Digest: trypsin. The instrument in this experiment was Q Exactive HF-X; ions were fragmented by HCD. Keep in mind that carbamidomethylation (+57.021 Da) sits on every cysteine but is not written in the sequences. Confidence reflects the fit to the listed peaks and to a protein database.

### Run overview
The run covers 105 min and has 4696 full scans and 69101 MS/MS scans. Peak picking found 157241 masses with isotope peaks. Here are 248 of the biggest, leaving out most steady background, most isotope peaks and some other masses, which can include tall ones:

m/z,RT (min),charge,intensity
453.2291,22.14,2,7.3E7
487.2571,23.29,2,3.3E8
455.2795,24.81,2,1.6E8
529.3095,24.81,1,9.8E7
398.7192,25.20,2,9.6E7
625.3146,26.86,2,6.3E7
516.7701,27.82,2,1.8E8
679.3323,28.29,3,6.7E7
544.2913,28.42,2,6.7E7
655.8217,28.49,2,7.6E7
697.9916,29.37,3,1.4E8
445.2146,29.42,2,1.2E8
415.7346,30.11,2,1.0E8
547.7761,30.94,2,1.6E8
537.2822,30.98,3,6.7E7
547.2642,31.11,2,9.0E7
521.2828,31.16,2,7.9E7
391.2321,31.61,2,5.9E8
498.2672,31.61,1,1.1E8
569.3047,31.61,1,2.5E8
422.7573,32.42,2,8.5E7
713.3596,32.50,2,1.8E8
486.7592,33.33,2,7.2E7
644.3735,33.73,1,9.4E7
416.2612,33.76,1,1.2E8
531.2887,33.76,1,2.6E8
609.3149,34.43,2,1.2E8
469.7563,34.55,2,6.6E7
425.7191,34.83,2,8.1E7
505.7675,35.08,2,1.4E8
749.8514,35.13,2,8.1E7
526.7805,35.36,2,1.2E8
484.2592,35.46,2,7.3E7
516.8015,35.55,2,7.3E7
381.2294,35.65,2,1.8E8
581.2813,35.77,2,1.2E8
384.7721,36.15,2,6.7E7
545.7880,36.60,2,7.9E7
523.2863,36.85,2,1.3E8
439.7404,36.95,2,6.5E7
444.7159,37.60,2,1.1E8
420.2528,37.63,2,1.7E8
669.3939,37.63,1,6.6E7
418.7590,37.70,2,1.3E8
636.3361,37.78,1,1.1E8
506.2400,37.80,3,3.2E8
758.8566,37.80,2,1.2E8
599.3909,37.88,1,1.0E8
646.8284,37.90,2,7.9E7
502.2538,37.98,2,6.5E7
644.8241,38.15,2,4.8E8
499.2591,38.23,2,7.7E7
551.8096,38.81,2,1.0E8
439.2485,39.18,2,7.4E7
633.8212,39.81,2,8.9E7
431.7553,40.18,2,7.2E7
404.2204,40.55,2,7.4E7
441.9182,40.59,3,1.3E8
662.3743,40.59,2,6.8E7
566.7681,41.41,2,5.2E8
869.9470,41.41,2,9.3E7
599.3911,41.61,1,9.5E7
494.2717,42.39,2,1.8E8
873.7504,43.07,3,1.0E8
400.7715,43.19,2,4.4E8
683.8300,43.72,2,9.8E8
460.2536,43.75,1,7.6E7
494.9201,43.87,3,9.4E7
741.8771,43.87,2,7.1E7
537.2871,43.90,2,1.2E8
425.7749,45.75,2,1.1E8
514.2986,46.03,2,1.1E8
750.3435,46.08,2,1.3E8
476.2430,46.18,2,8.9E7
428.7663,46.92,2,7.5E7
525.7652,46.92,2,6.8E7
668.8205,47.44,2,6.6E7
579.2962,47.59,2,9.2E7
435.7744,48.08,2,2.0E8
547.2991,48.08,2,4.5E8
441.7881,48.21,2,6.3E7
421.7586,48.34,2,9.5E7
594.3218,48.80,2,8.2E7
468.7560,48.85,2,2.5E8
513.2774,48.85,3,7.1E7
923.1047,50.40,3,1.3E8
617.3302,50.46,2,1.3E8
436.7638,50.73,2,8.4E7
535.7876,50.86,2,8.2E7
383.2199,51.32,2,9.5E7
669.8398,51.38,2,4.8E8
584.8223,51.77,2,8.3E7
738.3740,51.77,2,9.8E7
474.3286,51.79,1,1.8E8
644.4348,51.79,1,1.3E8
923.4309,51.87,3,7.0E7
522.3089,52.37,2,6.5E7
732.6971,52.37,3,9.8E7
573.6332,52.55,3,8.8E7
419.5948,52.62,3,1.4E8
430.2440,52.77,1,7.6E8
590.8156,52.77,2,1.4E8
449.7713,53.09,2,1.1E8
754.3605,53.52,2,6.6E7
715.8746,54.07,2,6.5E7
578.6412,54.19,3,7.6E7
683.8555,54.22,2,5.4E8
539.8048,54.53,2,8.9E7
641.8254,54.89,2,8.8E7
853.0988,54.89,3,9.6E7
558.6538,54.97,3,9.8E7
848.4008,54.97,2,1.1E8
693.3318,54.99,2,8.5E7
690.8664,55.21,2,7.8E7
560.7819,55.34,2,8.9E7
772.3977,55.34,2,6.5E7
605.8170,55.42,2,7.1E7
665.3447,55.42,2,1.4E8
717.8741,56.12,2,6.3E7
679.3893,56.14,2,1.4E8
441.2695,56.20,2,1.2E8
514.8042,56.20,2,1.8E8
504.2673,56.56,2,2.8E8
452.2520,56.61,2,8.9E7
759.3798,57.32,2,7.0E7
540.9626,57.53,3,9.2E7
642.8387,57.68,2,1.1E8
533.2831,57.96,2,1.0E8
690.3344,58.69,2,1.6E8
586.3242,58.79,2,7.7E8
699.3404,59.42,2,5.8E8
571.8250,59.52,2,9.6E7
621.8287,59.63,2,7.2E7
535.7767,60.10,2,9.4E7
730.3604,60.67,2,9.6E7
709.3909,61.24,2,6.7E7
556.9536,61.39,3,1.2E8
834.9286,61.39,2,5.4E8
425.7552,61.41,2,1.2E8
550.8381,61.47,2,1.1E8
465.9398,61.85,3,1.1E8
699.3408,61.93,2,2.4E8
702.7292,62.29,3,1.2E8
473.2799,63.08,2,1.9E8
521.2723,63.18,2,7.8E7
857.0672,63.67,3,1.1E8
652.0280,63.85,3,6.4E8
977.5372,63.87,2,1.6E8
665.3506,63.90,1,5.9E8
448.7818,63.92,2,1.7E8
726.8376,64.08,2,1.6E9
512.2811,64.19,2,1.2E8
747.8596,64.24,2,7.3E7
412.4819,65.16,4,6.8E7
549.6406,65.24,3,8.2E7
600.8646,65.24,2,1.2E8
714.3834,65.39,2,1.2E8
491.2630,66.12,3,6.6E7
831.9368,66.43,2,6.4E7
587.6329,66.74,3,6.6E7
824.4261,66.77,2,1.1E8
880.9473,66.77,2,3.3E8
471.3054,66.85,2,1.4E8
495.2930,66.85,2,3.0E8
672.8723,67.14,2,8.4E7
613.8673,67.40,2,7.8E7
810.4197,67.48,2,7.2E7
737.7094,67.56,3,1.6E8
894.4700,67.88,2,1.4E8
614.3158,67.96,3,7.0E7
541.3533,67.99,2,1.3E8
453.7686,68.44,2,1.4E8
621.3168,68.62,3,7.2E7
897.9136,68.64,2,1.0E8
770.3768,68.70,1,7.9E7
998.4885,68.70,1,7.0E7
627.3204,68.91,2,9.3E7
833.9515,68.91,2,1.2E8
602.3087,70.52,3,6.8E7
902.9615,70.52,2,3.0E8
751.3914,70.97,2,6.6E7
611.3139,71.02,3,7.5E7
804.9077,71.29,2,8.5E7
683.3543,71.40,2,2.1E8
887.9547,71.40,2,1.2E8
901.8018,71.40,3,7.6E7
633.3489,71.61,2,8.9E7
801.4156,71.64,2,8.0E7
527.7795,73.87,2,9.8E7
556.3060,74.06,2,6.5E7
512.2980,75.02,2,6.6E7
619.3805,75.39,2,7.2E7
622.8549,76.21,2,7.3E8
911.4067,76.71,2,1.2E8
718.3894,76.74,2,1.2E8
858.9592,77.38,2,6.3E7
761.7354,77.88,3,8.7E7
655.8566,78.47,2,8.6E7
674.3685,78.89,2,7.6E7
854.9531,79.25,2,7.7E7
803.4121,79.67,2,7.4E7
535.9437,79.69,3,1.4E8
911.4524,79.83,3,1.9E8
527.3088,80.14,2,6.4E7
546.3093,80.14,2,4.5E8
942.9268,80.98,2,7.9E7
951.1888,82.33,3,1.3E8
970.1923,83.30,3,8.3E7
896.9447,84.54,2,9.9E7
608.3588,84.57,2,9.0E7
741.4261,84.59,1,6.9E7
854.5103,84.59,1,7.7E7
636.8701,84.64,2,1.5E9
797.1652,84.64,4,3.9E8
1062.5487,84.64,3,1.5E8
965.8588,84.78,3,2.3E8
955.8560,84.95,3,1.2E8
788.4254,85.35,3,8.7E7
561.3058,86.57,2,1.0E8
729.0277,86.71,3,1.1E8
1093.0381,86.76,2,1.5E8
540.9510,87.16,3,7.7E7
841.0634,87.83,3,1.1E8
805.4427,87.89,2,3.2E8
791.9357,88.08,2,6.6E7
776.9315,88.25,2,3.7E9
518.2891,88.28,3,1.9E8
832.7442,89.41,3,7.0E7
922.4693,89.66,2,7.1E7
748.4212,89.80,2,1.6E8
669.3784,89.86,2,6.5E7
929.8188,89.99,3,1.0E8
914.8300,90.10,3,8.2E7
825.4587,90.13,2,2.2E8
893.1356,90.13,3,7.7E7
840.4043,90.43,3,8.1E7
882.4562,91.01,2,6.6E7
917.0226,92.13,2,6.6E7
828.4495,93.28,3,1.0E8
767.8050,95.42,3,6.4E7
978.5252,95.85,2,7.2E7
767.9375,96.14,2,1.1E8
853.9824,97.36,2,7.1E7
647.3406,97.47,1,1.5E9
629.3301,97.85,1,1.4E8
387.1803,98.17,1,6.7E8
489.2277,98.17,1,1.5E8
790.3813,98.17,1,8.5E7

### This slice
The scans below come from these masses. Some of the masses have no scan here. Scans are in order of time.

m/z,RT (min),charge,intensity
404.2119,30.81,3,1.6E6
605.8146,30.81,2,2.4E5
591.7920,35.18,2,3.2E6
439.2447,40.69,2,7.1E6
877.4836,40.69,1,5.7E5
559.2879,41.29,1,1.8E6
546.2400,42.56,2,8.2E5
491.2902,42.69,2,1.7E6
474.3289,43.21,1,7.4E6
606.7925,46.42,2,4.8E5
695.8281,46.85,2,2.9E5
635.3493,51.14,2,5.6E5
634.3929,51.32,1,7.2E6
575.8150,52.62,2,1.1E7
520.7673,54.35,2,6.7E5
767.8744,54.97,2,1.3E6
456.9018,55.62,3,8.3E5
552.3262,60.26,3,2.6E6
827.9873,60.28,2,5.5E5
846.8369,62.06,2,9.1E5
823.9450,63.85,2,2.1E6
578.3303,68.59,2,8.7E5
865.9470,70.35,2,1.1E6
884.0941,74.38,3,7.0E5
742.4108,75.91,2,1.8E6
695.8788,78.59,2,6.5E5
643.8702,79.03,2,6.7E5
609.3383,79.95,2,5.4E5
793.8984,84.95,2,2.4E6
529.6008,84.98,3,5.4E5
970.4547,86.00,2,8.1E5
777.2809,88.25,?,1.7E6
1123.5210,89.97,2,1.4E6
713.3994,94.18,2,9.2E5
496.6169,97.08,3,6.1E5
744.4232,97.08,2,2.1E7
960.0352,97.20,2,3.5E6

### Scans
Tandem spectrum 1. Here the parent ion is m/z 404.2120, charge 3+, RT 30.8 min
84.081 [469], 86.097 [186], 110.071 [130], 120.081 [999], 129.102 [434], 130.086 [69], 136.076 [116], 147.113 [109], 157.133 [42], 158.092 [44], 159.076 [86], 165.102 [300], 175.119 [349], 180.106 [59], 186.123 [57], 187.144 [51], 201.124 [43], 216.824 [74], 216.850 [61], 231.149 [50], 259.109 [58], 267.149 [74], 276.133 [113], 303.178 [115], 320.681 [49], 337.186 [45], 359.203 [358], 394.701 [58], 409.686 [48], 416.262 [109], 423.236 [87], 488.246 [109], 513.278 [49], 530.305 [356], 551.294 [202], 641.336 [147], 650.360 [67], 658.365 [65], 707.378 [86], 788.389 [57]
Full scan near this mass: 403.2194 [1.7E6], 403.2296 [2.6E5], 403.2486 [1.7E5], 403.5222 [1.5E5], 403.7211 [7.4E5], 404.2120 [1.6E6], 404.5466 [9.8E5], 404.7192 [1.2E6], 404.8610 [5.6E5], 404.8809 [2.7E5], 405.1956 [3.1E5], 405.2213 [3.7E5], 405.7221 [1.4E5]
Best match: KFFDGKEPSR
Assignment confidence: firm, 99%
Assigned peaks: 84.081 = immonium K-NH3 | 120.081 = immonium F | 158.092 = y1-NH3 | 175.119 = y1 | 180.106 = y3++ | 337.186 = y6++ | 359.203 = y3 | 394.701 = y7++ | 423.236 = b3 | 488.246 = y4 | 788.389 = y7

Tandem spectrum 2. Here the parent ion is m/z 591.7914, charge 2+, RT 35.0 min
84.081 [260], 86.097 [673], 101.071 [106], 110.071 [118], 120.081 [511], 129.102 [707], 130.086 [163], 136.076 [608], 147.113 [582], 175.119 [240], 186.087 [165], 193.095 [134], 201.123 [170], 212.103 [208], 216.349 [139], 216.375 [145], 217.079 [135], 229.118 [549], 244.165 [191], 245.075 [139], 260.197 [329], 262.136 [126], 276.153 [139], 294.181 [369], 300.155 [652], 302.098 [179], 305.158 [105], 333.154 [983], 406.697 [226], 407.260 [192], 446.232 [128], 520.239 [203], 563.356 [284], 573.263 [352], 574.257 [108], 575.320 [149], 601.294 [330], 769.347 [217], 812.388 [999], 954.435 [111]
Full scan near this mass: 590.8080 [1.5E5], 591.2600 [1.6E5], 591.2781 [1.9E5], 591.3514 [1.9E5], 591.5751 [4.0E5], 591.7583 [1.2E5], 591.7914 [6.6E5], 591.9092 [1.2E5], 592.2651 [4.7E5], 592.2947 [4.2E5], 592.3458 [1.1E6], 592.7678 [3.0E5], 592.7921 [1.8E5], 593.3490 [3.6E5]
Best match: LDAAPNPQ(deam)EAR
Assignment confidence: good, 90%
Assigned peaks: 86.097 = immonium L/I | 175.119 = y1 | 201.123 = a2 | 229.118 = b2 | 300.155 = b3 | 406.697 = y7++ | 601.294 = y5 | 812.388 = y7

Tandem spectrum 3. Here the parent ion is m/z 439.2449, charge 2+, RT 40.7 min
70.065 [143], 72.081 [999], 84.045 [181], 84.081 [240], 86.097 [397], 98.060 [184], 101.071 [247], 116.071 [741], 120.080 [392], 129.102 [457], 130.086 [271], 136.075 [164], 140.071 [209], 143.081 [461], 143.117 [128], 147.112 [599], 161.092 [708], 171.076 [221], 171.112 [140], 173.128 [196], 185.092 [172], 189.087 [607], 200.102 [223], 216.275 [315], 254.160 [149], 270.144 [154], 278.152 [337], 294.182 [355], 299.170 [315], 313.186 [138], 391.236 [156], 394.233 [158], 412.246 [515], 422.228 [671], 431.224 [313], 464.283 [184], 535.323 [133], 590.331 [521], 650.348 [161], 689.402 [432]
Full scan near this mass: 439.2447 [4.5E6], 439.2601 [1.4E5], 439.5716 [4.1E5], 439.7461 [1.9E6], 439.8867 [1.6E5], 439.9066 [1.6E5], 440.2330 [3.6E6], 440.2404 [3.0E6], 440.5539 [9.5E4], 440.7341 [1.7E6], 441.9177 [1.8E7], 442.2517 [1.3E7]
Best match: STVAQIMK
Assignment confidence: firm, 99%
Assigned peaks: 72.081 = immonium V | 84.045 = immonium Q-NH3 | 84.081 = immonium K-NH3 | 86.097 = immonium L/I | 101.071 = immonium Q | 129.102 = y1-H2O | 130.086 = y1-NH3 | 143.117 = internal-VA-CO | 147.112 = y1 | 161.092 = a2 | 171.076 = b2-H2O | 171.112 = internal-VA | 189.087 = b2 | 200.102 = internal-AQ | 270.144 = b3-H2O | 278.152 = y2 | 299.170 = internal-VAQ | 313.186 = internal-AQI | 391.236 = y3 | 590.331 = y5 | 689.402 = y6

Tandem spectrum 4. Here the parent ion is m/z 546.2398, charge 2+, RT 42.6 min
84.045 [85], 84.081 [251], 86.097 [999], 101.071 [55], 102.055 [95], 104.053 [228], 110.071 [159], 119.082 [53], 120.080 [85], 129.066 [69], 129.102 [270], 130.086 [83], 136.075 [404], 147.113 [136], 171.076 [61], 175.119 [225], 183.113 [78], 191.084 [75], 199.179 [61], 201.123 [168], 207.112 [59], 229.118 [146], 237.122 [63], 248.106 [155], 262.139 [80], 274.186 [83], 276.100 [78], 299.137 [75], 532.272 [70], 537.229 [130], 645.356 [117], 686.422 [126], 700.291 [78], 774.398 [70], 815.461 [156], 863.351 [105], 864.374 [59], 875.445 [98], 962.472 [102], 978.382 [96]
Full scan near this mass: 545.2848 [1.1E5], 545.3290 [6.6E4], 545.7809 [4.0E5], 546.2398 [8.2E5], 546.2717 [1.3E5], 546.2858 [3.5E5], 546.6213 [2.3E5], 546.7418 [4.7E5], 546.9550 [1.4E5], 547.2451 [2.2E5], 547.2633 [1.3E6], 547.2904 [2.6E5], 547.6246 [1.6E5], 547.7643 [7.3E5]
Best match: IDYYSGMDK
Assignment confidence: firm, 99%
Assigned peaks: 84.081 = immonium K-NH3 | 86.097 = immonium L/I | 104.053 = immonium M | 129.102 = y1-H2O | 130.086 = y1-NH3 | 136.075 = immonium Y | 147.113 = y1 | 201.123 = a2 | 229.118 = b2 | 262.139 = y2 | 276.100 = internal-SGM | 537.229 = y5 | 700.291 = y6 | 863.351 = y7 | 978.382 = y8

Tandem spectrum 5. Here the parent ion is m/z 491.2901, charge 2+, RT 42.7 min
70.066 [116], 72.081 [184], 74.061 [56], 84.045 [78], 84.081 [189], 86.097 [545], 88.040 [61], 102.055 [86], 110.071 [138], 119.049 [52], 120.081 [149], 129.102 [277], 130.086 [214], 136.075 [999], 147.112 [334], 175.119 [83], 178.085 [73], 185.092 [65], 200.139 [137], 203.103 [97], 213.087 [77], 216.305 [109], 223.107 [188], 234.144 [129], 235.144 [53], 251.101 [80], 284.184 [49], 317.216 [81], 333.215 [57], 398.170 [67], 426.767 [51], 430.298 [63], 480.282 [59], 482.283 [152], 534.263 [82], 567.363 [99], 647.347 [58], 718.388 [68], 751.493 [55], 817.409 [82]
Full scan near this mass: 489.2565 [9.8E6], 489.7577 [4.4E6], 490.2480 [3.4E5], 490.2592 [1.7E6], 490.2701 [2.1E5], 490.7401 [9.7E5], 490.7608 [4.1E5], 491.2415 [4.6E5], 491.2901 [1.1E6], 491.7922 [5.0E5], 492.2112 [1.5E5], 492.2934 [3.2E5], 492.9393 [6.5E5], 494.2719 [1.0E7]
Best match: ETALHIAVK
Assignment confidence: firm, 99%
Assigned peaks: 72.081 = immonium V | 74.061 = immonium T | 84.045 = immonium E-H2O | 84.081 = immonium K-NH3 | 86.097 = immonium L/I | 102.055 = a1 | 110.071 = immonium H | 129.102 = y1-H2O | 130.086 = y1-NH3 | 147.112 = y1 | 203.103 = a2 | 213.087 = b2-H2O | 284.184 = y5++ | 317.216 = y3 | 426.767 = y8++ | 430.298 = y4 | 482.283 = parent-H2O++ | 534.263 = b5-H2O | 567.363 = y5 | 647.347 = b6-H2O | 718.388 = b7-H2O | 751.493 = y7

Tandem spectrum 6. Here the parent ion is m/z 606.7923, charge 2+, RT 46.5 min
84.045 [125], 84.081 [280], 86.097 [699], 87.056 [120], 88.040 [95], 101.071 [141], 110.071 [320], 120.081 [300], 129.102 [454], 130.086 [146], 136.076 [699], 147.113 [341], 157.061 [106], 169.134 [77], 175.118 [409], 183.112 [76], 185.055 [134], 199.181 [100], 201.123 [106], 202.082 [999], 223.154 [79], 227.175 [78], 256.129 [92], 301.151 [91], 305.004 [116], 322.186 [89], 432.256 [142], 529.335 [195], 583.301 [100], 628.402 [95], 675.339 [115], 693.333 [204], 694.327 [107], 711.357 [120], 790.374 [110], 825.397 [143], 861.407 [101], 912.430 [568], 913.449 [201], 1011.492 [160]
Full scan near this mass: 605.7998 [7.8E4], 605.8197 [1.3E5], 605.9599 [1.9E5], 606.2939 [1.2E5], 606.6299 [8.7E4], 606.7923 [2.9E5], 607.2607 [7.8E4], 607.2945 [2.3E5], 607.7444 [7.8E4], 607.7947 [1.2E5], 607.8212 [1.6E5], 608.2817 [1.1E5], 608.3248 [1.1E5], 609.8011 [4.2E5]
Best match: SNVSNQNFFR
Assignment confidence: firm, 99%
Assigned peaks: 84.045 = immonium Q-NH3 | 87.056 = immonium N | 101.071 = immonium Q | 120.081 = immonium F | 175.118 = y1 | 185.055 = b2-NH3 | 202.082 = b2 | 301.151 = b3 | 322.186 = y2 | 583.301 = y4 | 694.327 = y5-NH3 | 711.357 = y5 | 825.397 = y6 | 912.430 = y7 | 1011.492 = y8

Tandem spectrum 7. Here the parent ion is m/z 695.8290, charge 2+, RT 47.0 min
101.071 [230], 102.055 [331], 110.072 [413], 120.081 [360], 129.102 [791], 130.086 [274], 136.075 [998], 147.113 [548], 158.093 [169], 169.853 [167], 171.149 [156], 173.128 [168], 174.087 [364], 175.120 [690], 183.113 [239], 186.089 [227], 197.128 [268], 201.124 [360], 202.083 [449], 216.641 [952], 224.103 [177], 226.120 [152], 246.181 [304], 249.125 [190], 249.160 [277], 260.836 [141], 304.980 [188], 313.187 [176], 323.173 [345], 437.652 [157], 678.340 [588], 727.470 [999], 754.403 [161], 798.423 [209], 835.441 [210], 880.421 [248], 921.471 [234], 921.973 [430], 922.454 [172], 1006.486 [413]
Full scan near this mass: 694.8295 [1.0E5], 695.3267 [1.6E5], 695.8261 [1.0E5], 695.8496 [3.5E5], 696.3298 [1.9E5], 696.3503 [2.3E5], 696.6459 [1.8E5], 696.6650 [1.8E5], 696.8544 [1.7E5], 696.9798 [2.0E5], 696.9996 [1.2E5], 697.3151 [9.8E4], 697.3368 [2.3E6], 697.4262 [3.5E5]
Best match: unassigned

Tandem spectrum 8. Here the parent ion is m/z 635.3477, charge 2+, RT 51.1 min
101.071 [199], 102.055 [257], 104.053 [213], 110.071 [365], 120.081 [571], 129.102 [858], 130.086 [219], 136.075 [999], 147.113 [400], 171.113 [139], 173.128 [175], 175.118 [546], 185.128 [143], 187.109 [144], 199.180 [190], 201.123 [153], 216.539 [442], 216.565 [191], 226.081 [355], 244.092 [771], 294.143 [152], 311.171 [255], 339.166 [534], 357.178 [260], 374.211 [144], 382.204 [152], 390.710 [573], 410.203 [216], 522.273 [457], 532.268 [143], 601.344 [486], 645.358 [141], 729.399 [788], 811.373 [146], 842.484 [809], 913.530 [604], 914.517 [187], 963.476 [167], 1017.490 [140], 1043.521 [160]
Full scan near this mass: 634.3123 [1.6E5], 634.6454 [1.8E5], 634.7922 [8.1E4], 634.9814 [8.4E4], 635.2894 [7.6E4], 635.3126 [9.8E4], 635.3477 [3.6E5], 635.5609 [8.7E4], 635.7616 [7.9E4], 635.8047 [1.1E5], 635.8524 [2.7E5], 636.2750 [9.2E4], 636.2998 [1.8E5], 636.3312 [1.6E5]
Best match: ENLALQNIQAR
Assignment confidence: firm, 99%
Assigned peaks: 101.071 = immonium Q | 102.055 = a1 | 175.118 = y1 | 185.128 = internal-LA | 226.081 = b2-H2O | 244.092 = b2 | 339.166 = b3-H2O | 357.178 = b3 | 374.211 = y3 | 410.203 = b4-H2O | 601.344 = y5 | 729.399 = y6 | 842.484 = y7 | 913.530 = y8

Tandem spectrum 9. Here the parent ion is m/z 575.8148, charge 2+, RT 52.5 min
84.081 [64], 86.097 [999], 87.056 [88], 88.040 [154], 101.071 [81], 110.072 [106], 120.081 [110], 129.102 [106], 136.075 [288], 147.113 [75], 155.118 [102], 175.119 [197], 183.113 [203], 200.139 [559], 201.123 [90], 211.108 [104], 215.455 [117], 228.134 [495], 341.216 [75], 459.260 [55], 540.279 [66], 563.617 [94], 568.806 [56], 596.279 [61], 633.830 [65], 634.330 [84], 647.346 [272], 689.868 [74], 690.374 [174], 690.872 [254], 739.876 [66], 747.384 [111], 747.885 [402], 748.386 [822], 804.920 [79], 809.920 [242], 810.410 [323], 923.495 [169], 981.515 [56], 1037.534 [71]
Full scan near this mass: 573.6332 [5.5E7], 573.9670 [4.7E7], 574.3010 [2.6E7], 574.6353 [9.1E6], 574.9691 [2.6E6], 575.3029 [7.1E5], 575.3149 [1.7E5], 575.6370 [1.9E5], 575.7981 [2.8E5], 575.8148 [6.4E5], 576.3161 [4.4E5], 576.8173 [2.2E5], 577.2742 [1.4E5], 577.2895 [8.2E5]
Best match: INLYSNSLAR
Assignment confidence: firm, 99%
Assigned peaks: 86.097 = immonium L/I | 87.056 = immonium N | 136.075 = immonium Y | 175.119 = y1 | 183.113 = internal-SL-H2O | 200.139 = a2 | 201.123 = internal-SL | 211.108 = b2-NH3 | 228.134 = b2 | 341.216 = b3 | 647.346 = y6 | 810.410 = y7 | 923.495 = y8 | 1037.534 = y9

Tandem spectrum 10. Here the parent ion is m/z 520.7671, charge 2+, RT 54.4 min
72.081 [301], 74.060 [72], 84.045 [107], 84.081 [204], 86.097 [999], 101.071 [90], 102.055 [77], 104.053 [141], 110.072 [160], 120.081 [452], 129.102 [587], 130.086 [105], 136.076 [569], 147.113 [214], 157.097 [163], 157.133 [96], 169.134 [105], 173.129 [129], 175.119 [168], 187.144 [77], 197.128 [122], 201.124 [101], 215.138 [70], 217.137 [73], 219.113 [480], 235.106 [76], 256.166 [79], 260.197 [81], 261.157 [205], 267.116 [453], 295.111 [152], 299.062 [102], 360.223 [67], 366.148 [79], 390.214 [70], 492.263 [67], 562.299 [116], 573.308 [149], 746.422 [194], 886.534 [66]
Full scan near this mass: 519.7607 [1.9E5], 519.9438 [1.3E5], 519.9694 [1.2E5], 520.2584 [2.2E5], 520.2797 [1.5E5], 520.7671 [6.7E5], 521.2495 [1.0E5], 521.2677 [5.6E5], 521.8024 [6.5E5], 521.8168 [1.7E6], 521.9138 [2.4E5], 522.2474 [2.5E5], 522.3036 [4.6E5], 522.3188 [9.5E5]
Best match: YMAIAMVNK
Assignment confidence: firm, 99%
Assigned peaks: 72.081 = immonium V | 84.081 = immonium K-NH3 | 86.097 = immonium L/I | 104.053 = immonium M | 129.102 = y1-H2O | 130.086 = y1-NH3 | 136.076 = immonium Y | 147.113 = y1 | 256.166 = internal-AIA | 261.157 = y2 | 267.116 = a2 | 295.111 = b2 | 360.223 = y3 | 366.148 = b3 | 562.299 = y5 | 746.422 = y7

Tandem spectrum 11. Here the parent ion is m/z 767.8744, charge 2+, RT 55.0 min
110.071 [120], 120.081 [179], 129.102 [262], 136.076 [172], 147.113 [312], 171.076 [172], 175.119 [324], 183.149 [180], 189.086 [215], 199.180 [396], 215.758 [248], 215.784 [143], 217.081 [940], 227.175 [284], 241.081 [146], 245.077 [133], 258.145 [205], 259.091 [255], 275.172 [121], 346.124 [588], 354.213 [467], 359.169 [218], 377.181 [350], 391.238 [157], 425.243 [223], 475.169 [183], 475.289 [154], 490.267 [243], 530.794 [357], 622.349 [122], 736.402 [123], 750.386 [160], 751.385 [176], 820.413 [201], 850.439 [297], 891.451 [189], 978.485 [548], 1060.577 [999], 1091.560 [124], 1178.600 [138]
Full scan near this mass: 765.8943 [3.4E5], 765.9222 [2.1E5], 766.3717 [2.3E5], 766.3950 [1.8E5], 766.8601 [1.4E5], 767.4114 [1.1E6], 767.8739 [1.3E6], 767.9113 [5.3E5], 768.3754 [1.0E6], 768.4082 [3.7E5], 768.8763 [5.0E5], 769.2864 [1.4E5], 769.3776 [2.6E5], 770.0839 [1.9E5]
Best match: TDEEPLNNFTVQK
Assignment confidence: firm, 99%
Assigned peaks: 120.081 = immonium F | 129.102 = y1-H2O | 147.113 = y1 | 189.086 = a2 | 217.081 = b2 | 241.081 = internal-EE-H2O | 245.077 = internal-DE | 258.145 = y2-NH3 | 259.091 = internal-EE | 275.172 = y2 | 346.124 = b3 | 475.169 = b4 | 475.289 = y4 | 530.794 = y9++ | 622.349 = y5 | 736.402 = y6 | 850.439 = y7 | 1060.577 = y9

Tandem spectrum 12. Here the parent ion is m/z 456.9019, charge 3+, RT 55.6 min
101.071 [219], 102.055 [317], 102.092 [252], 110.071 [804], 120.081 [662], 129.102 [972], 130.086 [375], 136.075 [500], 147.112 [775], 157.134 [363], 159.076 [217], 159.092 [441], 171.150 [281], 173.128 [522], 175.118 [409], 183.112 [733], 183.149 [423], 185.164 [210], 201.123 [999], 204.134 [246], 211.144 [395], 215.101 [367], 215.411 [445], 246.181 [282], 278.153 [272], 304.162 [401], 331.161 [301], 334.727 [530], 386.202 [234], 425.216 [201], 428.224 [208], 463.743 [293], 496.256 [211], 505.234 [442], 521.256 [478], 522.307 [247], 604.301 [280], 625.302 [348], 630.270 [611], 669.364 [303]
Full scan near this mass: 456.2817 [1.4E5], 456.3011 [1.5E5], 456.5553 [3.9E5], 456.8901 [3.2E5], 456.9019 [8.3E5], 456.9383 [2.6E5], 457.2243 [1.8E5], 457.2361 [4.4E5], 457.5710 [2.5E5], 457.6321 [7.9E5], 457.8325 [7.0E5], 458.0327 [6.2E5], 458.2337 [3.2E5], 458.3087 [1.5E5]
Best match: EVVDAWNHLTGK
Assignment confidence: firm, 99%
Assigned peaks: 102.055 = a1 | 110.071 = immonium H | 129.102 = y1-H2O | 130.086 = y1-NH3 | 147.112 = y1 | 159.092 = immonium W | 201.123 = a2 | 204.134 = y2 | 428.224 = y7++ | 463.743 = y8++ | 521.256 = y9++ | 669.364 = y6

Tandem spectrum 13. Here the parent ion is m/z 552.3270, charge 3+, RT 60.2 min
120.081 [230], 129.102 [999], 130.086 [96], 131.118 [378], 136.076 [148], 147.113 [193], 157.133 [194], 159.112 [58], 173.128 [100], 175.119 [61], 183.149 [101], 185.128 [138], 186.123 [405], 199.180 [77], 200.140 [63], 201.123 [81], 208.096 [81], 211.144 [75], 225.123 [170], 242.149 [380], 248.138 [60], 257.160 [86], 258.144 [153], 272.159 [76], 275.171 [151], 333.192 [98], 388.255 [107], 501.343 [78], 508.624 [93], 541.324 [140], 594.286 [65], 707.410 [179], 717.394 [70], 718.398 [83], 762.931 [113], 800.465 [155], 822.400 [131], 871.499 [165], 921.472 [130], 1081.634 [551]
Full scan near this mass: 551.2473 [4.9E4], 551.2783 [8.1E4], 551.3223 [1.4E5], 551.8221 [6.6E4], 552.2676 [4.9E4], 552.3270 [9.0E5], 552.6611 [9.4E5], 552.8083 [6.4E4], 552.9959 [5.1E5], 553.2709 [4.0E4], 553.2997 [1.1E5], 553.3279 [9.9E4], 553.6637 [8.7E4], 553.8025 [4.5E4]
Best match: IQFGKPLAGNQLIQK
Assignment confidence: firm, 99%
Assigned peaks: 120.081 = immonium F | 129.102 = y1-H2O | 130.086 = y1-NH3 | 147.113 = y1 | 157.133 = internal-LA-CO | 183.149 = internal-PL-CO | 185.128 = internal-LA | 186.123 = internal-GK | 211.144 = internal-PL | 225.123 = b2-NH3 | 242.149 = b2 | 257.160 = y2-H2O | 258.144 = y2-NH3 | 275.171 = y2 | 333.192 = internal-FGK | 388.255 = y3 | 501.343 = y4 | 541.324 = y10++ | 707.410 = y13++ | 762.931 = y14-NH3++ | 800.465 = y7 | 871.499 = y8 | 1081.634 = y10

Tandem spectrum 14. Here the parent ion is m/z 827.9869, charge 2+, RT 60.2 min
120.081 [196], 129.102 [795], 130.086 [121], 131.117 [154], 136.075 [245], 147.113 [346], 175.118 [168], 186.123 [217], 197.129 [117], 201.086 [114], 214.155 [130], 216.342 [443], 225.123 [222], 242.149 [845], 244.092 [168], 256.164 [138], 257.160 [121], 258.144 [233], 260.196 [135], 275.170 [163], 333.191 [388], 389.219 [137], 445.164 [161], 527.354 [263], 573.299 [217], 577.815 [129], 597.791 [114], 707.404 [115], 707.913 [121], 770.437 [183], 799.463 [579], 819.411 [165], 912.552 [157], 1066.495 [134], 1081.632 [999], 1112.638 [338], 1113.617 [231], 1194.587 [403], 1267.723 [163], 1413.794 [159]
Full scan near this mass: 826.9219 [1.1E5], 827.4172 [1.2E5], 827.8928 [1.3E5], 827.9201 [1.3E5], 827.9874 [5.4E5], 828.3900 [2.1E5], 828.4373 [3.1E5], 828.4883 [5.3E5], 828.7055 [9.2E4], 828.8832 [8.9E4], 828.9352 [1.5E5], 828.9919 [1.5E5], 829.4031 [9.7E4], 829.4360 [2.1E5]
Same neutral mass as scan 13, in a different charge state and at about the same time. The peaks in common include that scan's b2, y1, y2, y10 and y13++.
Best match: IQFGKPLAGNQLIQK
Assignment confidence: firm, 99%
Assigned peaks: 120.081 = immonium F | 129.102 = y1-H2O | 130.086 = y1-NH3 | 147.113 = y1 | 214.155 = a2 | 225.123 = b2-NH3 | 242.149 = b2 | 257.160 = y2-H2O | 258.144 = y2-NH3 | 275.170 = y2 | 333.191 = internal-FGK | 389.219 = b3 | 577.815 = b11++ | 707.404 = y13++ | 1081.632 = y10 | 1267.723 = b12 | 1413.794 = y13

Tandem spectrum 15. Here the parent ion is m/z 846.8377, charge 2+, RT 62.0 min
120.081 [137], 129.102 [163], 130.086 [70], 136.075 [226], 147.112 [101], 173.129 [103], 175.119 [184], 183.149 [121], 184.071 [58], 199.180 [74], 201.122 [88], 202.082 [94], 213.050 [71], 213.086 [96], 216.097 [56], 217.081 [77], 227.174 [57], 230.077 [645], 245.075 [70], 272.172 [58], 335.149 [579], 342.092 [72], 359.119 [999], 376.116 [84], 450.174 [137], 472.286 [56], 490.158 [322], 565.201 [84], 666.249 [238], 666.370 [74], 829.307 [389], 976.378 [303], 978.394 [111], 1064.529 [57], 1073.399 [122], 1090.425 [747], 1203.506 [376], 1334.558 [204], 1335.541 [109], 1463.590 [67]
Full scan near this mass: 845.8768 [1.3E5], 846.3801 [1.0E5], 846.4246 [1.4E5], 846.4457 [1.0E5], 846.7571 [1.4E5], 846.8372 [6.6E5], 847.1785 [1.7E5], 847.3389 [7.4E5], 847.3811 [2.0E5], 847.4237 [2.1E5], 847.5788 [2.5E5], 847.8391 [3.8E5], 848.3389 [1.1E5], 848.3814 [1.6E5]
Best match: QDEMVNFYTDDCR
Assignment confidence: firm, 99%
Assigned peaks: 120.081 = immonium F | 136.075 = immonium Y | 175.119 = y1 | 216.097 = a2 | 217.081 = internal-TD | 245.075 = internal-DE | 335.149 = y2 | 376.116 = internal-DEM | 450.174 = y3 | 565.201 = y4 | 666.249 = y5 | 829.307 = y6 | 976.378 = y7 | 1073.399 = y8-NH3 | 1090.425 = y8

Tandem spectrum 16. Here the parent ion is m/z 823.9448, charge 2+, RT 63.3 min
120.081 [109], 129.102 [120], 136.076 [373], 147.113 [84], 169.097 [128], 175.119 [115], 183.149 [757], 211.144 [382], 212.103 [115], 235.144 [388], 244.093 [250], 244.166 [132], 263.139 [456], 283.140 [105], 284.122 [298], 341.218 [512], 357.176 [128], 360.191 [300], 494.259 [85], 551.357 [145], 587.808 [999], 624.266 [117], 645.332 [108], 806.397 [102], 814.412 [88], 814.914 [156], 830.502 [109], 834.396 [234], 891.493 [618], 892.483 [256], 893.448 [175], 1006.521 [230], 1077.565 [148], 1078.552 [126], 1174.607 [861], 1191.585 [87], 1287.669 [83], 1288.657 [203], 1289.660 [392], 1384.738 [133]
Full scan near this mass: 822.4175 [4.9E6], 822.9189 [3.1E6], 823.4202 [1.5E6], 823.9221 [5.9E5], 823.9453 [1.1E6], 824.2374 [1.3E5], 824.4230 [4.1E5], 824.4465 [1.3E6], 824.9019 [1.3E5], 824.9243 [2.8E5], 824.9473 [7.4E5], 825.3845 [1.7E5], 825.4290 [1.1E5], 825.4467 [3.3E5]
Best match: VYPLPADPNEPLPPK
Assignment confidence: firm, 99%
Assigned peaks: 129.102 = y1-H2O | 136.076 = immonium Y | 147.113 = y1 | 169.097 = internal-PA | 183.149 = internal-PL-CO | 211.144 = internal-PL | 212.103 = internal-PN | 235.144 = a2 | 244.093 = internal-NE | 244.166 = y2 | 263.139 = b2 | 284.122 = internal-PAD | 341.218 = y3 | 360.191 = b3 | 494.259 = internal-PLPAD | 551.357 = y5 | 587.808 = y11++ | 624.266 = internal-PADPNE | 891.493 = y8 | 1006.521 = y9 | 1077.565 = y10 | 1174.607 = y11 | 1288.657 = b12-H2O | 1384.738 = y13

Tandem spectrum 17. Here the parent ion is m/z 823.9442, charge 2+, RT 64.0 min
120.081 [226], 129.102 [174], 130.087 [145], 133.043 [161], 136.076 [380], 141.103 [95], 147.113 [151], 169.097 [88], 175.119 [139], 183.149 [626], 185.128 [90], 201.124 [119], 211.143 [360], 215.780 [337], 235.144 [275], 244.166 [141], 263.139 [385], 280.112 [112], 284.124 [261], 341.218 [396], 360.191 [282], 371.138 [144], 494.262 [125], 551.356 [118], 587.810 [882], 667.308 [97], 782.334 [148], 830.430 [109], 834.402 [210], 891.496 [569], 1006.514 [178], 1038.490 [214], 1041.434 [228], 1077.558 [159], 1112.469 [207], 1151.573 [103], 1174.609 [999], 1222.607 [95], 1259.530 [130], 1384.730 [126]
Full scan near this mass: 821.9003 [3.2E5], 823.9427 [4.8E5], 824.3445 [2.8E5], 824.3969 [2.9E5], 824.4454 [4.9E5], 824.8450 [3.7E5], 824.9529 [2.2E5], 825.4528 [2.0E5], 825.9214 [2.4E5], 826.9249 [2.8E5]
Same precursor as scan 16. Recurring here: scan 16's y3, y5, y8, y9, y10, y11, y11++ and y13.
Best match: VYPLPADPNEPLPPK
Assignment confidence: firm, 99%
Assigned peaks: 129.102 = y1-H2O | 130.087 = y1-NH3 | 136.076 = immonium Y | 141.103 = internal-PA-CO | 147.113 = y1 | 169.097 = internal-PA | 183.149 = internal-PL-CO | 211.143 = internal-PL | 235.144 = a2 | 244.166 = y2 | 263.139 = b2 | 284.124 = internal-PAD | 341.218 = y3 | 360.191 = b3 | 494.262 = internal-PLPAD | 551.356 = y5 | 587.810 = y11++ | 891.496 = y8 | 1006.514 = y9 | 1077.558 = y10 | 1174.609 = y11 | 1384.730 = y13
Probably mixed in: EVCFACVDSEEFR, 2+, precursor 824.35. Ions: 175.119 = y1 | 667.308 = y5 | 782.334 = y6 | 1041.434 = y8 | 1112.469 = y9 | 1259.530 = y10

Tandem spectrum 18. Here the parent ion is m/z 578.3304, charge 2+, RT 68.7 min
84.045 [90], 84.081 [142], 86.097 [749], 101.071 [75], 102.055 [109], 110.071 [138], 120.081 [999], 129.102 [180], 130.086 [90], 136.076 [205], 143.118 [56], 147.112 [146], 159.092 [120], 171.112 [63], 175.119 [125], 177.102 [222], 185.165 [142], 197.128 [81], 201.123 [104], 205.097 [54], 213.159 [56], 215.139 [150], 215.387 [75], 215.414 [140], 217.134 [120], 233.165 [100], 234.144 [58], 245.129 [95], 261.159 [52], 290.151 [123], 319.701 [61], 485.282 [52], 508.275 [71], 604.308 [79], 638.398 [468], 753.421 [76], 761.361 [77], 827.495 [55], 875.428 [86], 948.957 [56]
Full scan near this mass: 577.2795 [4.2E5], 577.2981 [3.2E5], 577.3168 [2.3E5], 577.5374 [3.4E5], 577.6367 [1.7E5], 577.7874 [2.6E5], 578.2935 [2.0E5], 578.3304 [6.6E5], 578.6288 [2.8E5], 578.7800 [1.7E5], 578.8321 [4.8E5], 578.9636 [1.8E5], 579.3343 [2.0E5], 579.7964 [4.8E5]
Best match: AAFIDPGIVPR
Assignment confidence: fair, 65%
Assigned peaks: 86.097 = immonium L/I | 120.081 = immonium F | 143.118 = internal-GI-CO | 171.112 = internal-GI | 175.119 = y1 | 185.165 = internal-IV-CO | 197.128 = internal-VP | 213.159 = internal-IV | 233.165 = internal-FI-CO | 261.159 = internal-FI | 290.151 = b3 | 319.701 = y6++ | 638.398 = y6 | 753.421 = y7

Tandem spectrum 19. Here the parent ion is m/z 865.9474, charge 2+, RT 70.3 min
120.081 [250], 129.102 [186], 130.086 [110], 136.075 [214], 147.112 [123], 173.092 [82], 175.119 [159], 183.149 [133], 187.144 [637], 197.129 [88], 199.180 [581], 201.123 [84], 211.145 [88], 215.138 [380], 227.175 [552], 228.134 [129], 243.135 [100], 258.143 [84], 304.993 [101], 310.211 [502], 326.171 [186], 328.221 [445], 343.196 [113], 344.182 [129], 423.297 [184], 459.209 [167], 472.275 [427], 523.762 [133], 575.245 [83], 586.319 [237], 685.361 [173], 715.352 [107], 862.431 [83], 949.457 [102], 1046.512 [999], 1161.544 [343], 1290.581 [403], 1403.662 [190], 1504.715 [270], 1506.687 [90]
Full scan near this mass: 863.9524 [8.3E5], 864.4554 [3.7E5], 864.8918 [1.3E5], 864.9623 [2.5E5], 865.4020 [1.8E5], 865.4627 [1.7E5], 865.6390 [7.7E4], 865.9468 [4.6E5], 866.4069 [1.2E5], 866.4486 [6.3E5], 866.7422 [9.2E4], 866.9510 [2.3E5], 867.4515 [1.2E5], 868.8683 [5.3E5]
Best match: IITIEDPSFENPVEK
Assignment confidence: firm, 99%
Assigned peaks: 120.081 = immonium F | 129.102 = y1-H2O | 130.086 = y1-NH3 | 147.112 = y1 | 187.144 = internal-IT-CO | 197.129 = internal-PV | 199.180 = a2 | 215.138 = internal-IT | 227.175 = b2 | 243.135 = internal-IE | 258.143 = y2-H2O | 310.211 = b3-H2O | 326.171 = internal-PVE | 328.221 = b3 | 344.182 = internal-TIE | 423.297 = b4-H2O | 459.209 = internal-TIED | 472.275 = y4 | 523.762 = y9++ | 575.245 = internal-PSFEN | 586.319 = y5 | 715.352 = y6 | 862.431 = y7 | 949.457 = y8 | 1046.512 = y9 | 1161.544 = y10 | 1290.581 = y11 | 1403.662 = y12 | 1504.715 = y13

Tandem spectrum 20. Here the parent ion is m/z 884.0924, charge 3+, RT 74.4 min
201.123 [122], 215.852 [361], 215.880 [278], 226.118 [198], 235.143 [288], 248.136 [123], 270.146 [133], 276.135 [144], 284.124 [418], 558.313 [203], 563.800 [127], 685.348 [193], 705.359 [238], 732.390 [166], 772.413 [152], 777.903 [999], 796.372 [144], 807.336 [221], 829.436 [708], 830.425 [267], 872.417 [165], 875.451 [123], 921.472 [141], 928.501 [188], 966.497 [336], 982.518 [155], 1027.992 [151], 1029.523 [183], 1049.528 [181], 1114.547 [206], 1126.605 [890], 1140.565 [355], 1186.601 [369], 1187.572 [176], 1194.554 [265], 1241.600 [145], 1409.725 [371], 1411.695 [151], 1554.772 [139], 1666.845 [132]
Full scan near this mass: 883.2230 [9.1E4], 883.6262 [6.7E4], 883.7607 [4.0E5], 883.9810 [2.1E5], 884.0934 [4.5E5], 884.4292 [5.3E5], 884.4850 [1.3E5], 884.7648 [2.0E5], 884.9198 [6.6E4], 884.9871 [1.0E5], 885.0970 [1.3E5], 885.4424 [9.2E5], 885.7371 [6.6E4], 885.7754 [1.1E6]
Best match: QFTEGNFVDTTPADPTVGVDFHVR at M+1
Assignment confidence: good, 90%
Assigned peaks: 248.136 = a2 | 270.146 = internal-TPA | 276.135 = b2 | 284.124 = internal-PAD | 558.313 = y4 | 563.800 = y10++ | 705.359 = y13++ | 772.413 = y6 | 807.336 = b7-NH3 | 829.436 = y7 | 928.501 = y8 | 1126.605 = y10 | 1187.572 = y22++ | 1409.725 = y13

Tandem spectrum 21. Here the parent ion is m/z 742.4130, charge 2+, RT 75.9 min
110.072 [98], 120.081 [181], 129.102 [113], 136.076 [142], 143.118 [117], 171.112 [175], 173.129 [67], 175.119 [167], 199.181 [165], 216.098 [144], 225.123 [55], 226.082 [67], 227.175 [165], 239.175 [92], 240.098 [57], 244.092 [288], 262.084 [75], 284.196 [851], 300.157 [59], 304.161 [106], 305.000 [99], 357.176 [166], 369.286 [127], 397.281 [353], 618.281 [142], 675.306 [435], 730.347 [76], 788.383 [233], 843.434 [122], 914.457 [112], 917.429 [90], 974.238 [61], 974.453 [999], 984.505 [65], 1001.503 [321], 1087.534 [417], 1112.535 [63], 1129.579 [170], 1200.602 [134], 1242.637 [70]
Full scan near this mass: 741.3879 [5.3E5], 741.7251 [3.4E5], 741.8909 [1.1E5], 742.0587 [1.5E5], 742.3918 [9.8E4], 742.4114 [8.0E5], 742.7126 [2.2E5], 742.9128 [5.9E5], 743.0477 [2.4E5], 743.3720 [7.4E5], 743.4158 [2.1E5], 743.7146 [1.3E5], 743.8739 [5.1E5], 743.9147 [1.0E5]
Best match: GIILIGEIGGGAEER
Assignment confidence: firm, 99%
Assigned peaks: 143.118 = a2 | 171.112 = b2 | 175.119 = y1 | 199.181 = internal-II-CO | 227.175 = internal-II | 284.196 = b3 | 300.157 = internal-IGE | 304.161 = y2 | 357.176 = internal-GEIG | 369.286 = a4 | 397.281 = b4 | 618.281 = y6 | 675.306 = y7 | 788.383 = y8 | 917.429 = y9 | 974.453 = y10 | 1087.534 = y11

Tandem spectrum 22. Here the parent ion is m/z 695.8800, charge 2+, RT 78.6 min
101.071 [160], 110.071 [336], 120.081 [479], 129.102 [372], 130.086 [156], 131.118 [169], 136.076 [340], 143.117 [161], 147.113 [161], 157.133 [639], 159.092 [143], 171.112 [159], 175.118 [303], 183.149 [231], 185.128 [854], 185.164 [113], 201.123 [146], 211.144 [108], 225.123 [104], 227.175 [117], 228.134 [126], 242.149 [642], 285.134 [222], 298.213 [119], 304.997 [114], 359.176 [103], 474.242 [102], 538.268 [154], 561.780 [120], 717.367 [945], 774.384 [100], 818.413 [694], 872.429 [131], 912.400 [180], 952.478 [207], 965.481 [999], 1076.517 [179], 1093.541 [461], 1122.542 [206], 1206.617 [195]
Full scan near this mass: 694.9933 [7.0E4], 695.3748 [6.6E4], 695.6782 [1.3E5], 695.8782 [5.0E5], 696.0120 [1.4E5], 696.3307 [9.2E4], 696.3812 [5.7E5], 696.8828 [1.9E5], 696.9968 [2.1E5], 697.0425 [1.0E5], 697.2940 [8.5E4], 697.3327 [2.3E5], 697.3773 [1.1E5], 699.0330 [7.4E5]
Best match: AILQFTPASWTR
Assignment confidence: good, 95%
Assigned peaks: 101.071 = immonium Q | 120.081 = immonium F | 157.133 = a2 | 159.092 = immonium W | 175.118 = y1 | 185.128 = b2 | 227.175 = internal-IL | 242.149 = internal-LQ | 298.213 = b3 | 474.242 = y8-H2O++ | 538.268 = y9-H2O++ | 717.367 = y6 | 818.413 = y7 | 965.481 = y8 | 1076.517 = y9-NH3 | 1093.541 = y9 | 1206.617 = y10

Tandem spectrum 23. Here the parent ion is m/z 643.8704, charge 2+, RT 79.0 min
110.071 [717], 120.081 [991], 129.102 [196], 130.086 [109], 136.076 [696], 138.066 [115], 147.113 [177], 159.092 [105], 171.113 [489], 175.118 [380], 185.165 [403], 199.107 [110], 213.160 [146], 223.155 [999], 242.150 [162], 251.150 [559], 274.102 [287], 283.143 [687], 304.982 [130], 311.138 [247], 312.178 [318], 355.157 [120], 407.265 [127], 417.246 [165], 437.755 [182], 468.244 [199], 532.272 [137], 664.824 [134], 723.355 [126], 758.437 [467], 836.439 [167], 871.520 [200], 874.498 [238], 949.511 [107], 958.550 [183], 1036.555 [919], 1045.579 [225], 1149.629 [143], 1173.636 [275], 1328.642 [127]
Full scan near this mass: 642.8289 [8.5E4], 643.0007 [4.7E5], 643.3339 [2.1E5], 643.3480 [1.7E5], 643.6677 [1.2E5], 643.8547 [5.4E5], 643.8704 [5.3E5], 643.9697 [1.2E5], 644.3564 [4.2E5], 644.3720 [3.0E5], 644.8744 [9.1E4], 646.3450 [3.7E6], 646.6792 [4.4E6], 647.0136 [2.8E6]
Best match: IGASSLLLDIER
Assignment confidence: firm, 99%
Assigned peaks: 171.113 = b2 | 175.118 = y1 | 242.150 = b3 | 417.246 = y3 | 532.272 = y4 | 758.437 = y6 | 871.520 = y7 | 958.550 = y8 | 1045.579 = y9 | 1173.636 = y11

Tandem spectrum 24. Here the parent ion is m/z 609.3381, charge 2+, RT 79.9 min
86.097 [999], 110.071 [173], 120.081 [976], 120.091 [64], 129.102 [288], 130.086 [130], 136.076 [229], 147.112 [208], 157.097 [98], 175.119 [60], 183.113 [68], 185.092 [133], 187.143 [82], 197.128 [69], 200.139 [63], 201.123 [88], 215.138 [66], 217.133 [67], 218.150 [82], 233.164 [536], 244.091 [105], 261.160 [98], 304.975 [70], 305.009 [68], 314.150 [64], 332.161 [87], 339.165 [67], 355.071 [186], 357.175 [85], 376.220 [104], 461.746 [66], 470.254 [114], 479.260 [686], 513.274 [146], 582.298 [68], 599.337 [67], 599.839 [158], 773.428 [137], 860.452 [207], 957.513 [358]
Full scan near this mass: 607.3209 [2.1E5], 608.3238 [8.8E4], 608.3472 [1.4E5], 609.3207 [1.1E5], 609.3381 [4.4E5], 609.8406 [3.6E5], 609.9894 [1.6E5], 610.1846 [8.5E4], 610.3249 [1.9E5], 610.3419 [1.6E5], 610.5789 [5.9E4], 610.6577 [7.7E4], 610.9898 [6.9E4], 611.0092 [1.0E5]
Best match: LFPSFIHTQK
Assignment confidence: firm, 99%
Assigned peaks: 86.097 = immonium L/I | 110.071 = immonium H | 120.081 = immonium F | 129.102 = y1-H2O | 130.086 = y1-NH3 | 147.112 = y1 | 157.097 = internal-PS-CO | 185.092 = internal-PS | 233.164 = a2 | 261.160 = b2 | 314.150 = internal-FPS-H2O | 332.161 = internal-FPS | 376.220 = y3 | 470.254 = y8-H2O++ | 479.260 = y8++ | 513.274 = y4 | 582.298 = internal-PSFIH | 773.428 = y6 | 860.452 = y7 | 957.513 = y8

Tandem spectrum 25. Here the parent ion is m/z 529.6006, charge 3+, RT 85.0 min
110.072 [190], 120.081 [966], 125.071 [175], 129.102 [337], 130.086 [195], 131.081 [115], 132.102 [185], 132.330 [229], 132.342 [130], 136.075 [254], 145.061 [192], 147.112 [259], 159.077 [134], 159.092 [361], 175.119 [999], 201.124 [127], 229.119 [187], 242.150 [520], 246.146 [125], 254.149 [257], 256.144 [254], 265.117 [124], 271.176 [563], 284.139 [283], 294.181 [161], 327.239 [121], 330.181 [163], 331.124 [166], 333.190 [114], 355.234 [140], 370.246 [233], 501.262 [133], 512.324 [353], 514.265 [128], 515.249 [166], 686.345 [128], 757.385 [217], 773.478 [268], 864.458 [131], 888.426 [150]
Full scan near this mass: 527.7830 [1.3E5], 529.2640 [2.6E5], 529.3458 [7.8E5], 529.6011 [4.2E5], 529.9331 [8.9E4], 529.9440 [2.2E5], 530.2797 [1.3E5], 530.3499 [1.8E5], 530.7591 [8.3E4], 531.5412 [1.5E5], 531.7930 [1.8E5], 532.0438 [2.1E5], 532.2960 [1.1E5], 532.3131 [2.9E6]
Best match: SGADIAIAMATAGYFK
Assignment confidence: firm, 99%
Assigned peaks: 120.081 = immonium F | 129.102 = y1-H2O | 130.086 = y1-NH3 | 136.075 = immonium Y | 145.061 = b2 | 147.112 = y1 | 294.181 = y2 | 331.124 = b4 | 514.265 = y4 | 515.249 = b6 | 686.345 = y6 | 757.385 = y7 | 888.426 = y8

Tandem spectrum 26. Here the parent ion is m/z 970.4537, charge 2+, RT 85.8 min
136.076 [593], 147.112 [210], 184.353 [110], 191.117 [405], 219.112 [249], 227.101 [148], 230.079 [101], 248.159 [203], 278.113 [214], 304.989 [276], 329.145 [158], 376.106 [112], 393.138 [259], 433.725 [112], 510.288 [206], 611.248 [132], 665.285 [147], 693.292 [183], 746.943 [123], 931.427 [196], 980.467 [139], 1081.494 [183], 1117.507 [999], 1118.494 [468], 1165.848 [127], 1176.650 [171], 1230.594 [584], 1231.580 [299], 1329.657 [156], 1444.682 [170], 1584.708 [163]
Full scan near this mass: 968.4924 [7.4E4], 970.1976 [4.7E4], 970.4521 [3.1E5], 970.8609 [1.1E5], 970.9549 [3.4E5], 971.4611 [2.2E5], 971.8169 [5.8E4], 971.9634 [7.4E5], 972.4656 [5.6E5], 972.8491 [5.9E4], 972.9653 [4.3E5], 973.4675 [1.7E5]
Best match: AFYNDVLGEYEEYVTK
Assignment confidence: firm, 99%
Assigned peaks: 136.076 = immonium Y | 147.112 = y1 | 191.117 = a2 | 219.112 = b2 | 230.079 = internal-ND | 248.159 = y2 | 278.113 = internal-YN | 329.145 = internal-NDV | 393.138 = internal-YND | 510.288 = y4 | 611.248 = b5 | 693.292 = b6-NH3 | 931.427 = y7 | 1117.507 = y9 | 1230.594 = y10 | 1329.657 = y11 | 1444.682 = y12

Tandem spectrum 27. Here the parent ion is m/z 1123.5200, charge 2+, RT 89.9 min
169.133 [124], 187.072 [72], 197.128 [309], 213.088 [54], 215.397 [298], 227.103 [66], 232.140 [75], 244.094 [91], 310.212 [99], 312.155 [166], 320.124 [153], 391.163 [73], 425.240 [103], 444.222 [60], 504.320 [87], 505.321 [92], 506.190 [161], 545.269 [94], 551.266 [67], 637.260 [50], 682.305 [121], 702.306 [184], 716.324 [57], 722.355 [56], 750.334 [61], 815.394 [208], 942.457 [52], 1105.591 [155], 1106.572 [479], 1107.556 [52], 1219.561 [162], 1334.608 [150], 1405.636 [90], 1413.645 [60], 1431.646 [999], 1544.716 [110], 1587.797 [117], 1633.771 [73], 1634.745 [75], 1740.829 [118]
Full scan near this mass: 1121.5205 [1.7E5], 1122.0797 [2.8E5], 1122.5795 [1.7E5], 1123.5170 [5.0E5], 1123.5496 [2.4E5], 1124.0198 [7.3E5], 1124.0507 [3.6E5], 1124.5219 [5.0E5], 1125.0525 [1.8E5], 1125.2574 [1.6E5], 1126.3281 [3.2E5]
Best match: no reliable match

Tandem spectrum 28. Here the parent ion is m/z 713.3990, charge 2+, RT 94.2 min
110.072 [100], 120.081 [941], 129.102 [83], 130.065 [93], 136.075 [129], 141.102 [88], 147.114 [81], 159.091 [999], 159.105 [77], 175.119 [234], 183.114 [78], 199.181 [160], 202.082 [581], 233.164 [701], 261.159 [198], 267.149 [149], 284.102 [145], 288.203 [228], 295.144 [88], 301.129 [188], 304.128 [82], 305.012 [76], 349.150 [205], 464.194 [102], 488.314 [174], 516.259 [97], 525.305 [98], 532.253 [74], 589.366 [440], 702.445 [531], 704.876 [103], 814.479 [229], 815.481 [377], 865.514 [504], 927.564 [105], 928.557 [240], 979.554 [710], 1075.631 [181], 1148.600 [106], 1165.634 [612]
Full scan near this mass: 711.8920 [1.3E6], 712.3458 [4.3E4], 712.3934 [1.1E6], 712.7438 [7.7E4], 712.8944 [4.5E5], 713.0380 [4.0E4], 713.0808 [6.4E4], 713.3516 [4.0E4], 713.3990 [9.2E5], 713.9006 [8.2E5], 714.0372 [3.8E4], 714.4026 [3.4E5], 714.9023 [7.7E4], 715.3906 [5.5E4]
Best match: unassigned

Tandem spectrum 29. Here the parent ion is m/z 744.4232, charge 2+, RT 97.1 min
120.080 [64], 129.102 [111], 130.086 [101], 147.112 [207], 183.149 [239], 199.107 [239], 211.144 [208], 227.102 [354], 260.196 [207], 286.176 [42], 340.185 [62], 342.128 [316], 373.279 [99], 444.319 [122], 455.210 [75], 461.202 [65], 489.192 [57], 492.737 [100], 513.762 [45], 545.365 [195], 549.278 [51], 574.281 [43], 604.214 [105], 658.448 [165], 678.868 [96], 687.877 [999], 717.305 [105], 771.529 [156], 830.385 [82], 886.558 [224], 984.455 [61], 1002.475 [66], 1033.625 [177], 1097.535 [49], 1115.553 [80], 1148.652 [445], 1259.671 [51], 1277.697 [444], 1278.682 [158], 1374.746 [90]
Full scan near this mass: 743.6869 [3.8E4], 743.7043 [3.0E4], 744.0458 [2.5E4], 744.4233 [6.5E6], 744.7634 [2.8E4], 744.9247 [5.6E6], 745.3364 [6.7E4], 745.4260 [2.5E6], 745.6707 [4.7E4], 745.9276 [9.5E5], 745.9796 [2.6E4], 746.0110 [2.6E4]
Best match: LPEDFDLLTAILK
Assignment confidence: firm, 99%
Assigned peaks: 120.080 = immonium F | 129.102 = y1-H2O | 130.086 = y1-NH3 | 147.112 = y1 | 183.149 = a2 | 199.107 = internal-PE-CO | 211.144 = b2 | 227.102 = internal-PE | 260.196 = y2 | 286.176 = internal-LTA | 340.185 = b3 | 342.128 = internal-PED | 373.279 = y3 | 444.319 = y4 | 455.210 = b4 | 489.192 = internal-PEDF | 545.365 = y5 | 658.448 = y6 | 678.868 = y12-H2O++ | 687.877 = y12++ | 717.305 = b6 | 771.529 = y7 | 830.385 = b7 | 886.558 = y8 | 1033.625 = y9 | 1115.553 = b10 | 1148.652 = y10 | 1259.671 = y11-H2O | 1277.697 = y11 | 1374.746 = y12

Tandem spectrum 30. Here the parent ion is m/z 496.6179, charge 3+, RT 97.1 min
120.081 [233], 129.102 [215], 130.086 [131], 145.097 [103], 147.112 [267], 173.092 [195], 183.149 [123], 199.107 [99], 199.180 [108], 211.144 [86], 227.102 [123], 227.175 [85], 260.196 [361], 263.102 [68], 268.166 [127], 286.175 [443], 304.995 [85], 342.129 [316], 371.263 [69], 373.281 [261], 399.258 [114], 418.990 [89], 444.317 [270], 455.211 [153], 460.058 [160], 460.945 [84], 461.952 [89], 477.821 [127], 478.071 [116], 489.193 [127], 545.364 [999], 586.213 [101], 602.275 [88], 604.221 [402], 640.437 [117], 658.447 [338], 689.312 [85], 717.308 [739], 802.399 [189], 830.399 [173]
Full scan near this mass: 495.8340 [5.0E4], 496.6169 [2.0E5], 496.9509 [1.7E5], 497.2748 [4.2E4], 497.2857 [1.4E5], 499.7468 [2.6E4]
Same neutral mass as scan 29, in a different charge state and at about the same time. Recurring here: that scan's b4, b6, y1, y2, y3, y4, y5 and y6.
Best match: LPEDFDLLTAILK
Assignment confidence: firm, 99%
Assigned peaks: 120.081 = immonium F | 129.102 = y1-H2O | 130.086 = y1-NH3 | 145.097 = internal-TA-CO | 147.112 = y1 | 173.092 = internal-TA | 183.149 = a2 | 199.107 = internal-PE-CO | 199.180 = internal-LL-CO | 211.144 = b2 | 227.102 = internal-PE | 227.175 = internal-LL | 260.196 = y2 | 263.102 = internal-DF | 268.166 = internal-LTA-H2O | 286.175 = internal-LTA | 342.129 = internal-PED | 373.281 = y3 | 399.258 = internal-LLTA | 444.317 = y4 | 455.211 = b4 | 489.193 = internal-PEDF | 545.364 = y5 | 602.275 = b5 | 604.221 = internal-PEDFD | 640.437 = y6-H2O | 658.447 = y6 | 689.312 = a6 | 717.308 = b6

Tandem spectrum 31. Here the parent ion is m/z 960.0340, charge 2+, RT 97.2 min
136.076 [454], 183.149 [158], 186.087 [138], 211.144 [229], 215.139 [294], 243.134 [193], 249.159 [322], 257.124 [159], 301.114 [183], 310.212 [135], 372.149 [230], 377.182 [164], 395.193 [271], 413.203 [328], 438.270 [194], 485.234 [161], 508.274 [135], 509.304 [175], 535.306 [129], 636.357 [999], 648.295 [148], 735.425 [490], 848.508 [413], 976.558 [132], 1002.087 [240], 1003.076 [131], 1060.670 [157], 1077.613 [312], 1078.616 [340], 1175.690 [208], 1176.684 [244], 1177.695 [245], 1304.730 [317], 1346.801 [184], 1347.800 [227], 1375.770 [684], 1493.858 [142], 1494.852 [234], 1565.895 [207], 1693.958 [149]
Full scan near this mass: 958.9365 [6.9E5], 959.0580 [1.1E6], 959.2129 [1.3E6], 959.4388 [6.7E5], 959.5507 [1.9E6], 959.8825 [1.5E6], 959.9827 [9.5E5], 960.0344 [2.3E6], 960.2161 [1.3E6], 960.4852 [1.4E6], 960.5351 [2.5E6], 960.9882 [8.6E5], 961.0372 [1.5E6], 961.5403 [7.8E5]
Best match: no reliable match

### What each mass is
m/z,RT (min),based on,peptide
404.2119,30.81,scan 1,KFFDGKEPSR
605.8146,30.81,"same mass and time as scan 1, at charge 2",KFFDGKEPSR
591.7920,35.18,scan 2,LDAAPNPQ(deam)EAR
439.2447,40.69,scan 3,STVAQIMK
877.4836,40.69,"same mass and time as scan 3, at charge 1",STVAQIMK
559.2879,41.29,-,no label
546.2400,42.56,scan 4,IDYYSGMDK
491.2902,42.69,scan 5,ETALHIAVK
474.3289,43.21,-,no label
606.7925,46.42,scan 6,SNVSNQNFFR
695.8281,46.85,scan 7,no label
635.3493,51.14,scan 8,ENLALQNIQAR
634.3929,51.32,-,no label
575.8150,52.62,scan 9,INLYSNSLAR
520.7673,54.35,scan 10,YMAIAMVNK
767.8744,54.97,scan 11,TDEEPLNNFTVQK
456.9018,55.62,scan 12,EVVDAWNHLTGK
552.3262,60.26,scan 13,IQFGKPLAGNQLIQK
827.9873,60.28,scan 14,IQFGKPLAGNQLIQK
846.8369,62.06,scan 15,QDEMVNFYTDDCR
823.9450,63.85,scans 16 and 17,VYPLPADPNEPLPPK
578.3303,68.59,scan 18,AAFIDPGIVPR (uncertain)
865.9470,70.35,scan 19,IITIEDPSFENPVEK
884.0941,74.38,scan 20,QFTEGNFVDTTPADPTVGVDFHVR at M+1
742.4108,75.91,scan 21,GIILIGEIGGGAEER
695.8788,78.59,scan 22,AILQFTPASWTR
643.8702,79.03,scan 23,IGASSLLLDIER
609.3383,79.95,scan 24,LFPSFIHTQK
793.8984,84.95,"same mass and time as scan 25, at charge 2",SGADIAIAMATAGYFK
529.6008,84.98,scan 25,SGADIAIAMATAGYFK
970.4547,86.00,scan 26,AFYNDVLGEYEEYVTK
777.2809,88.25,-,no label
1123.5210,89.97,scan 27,no label
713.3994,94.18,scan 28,no label
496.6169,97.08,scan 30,LPEDFDLLTAILK
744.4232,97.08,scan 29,LPEDFDLLTAILK
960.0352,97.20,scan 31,no label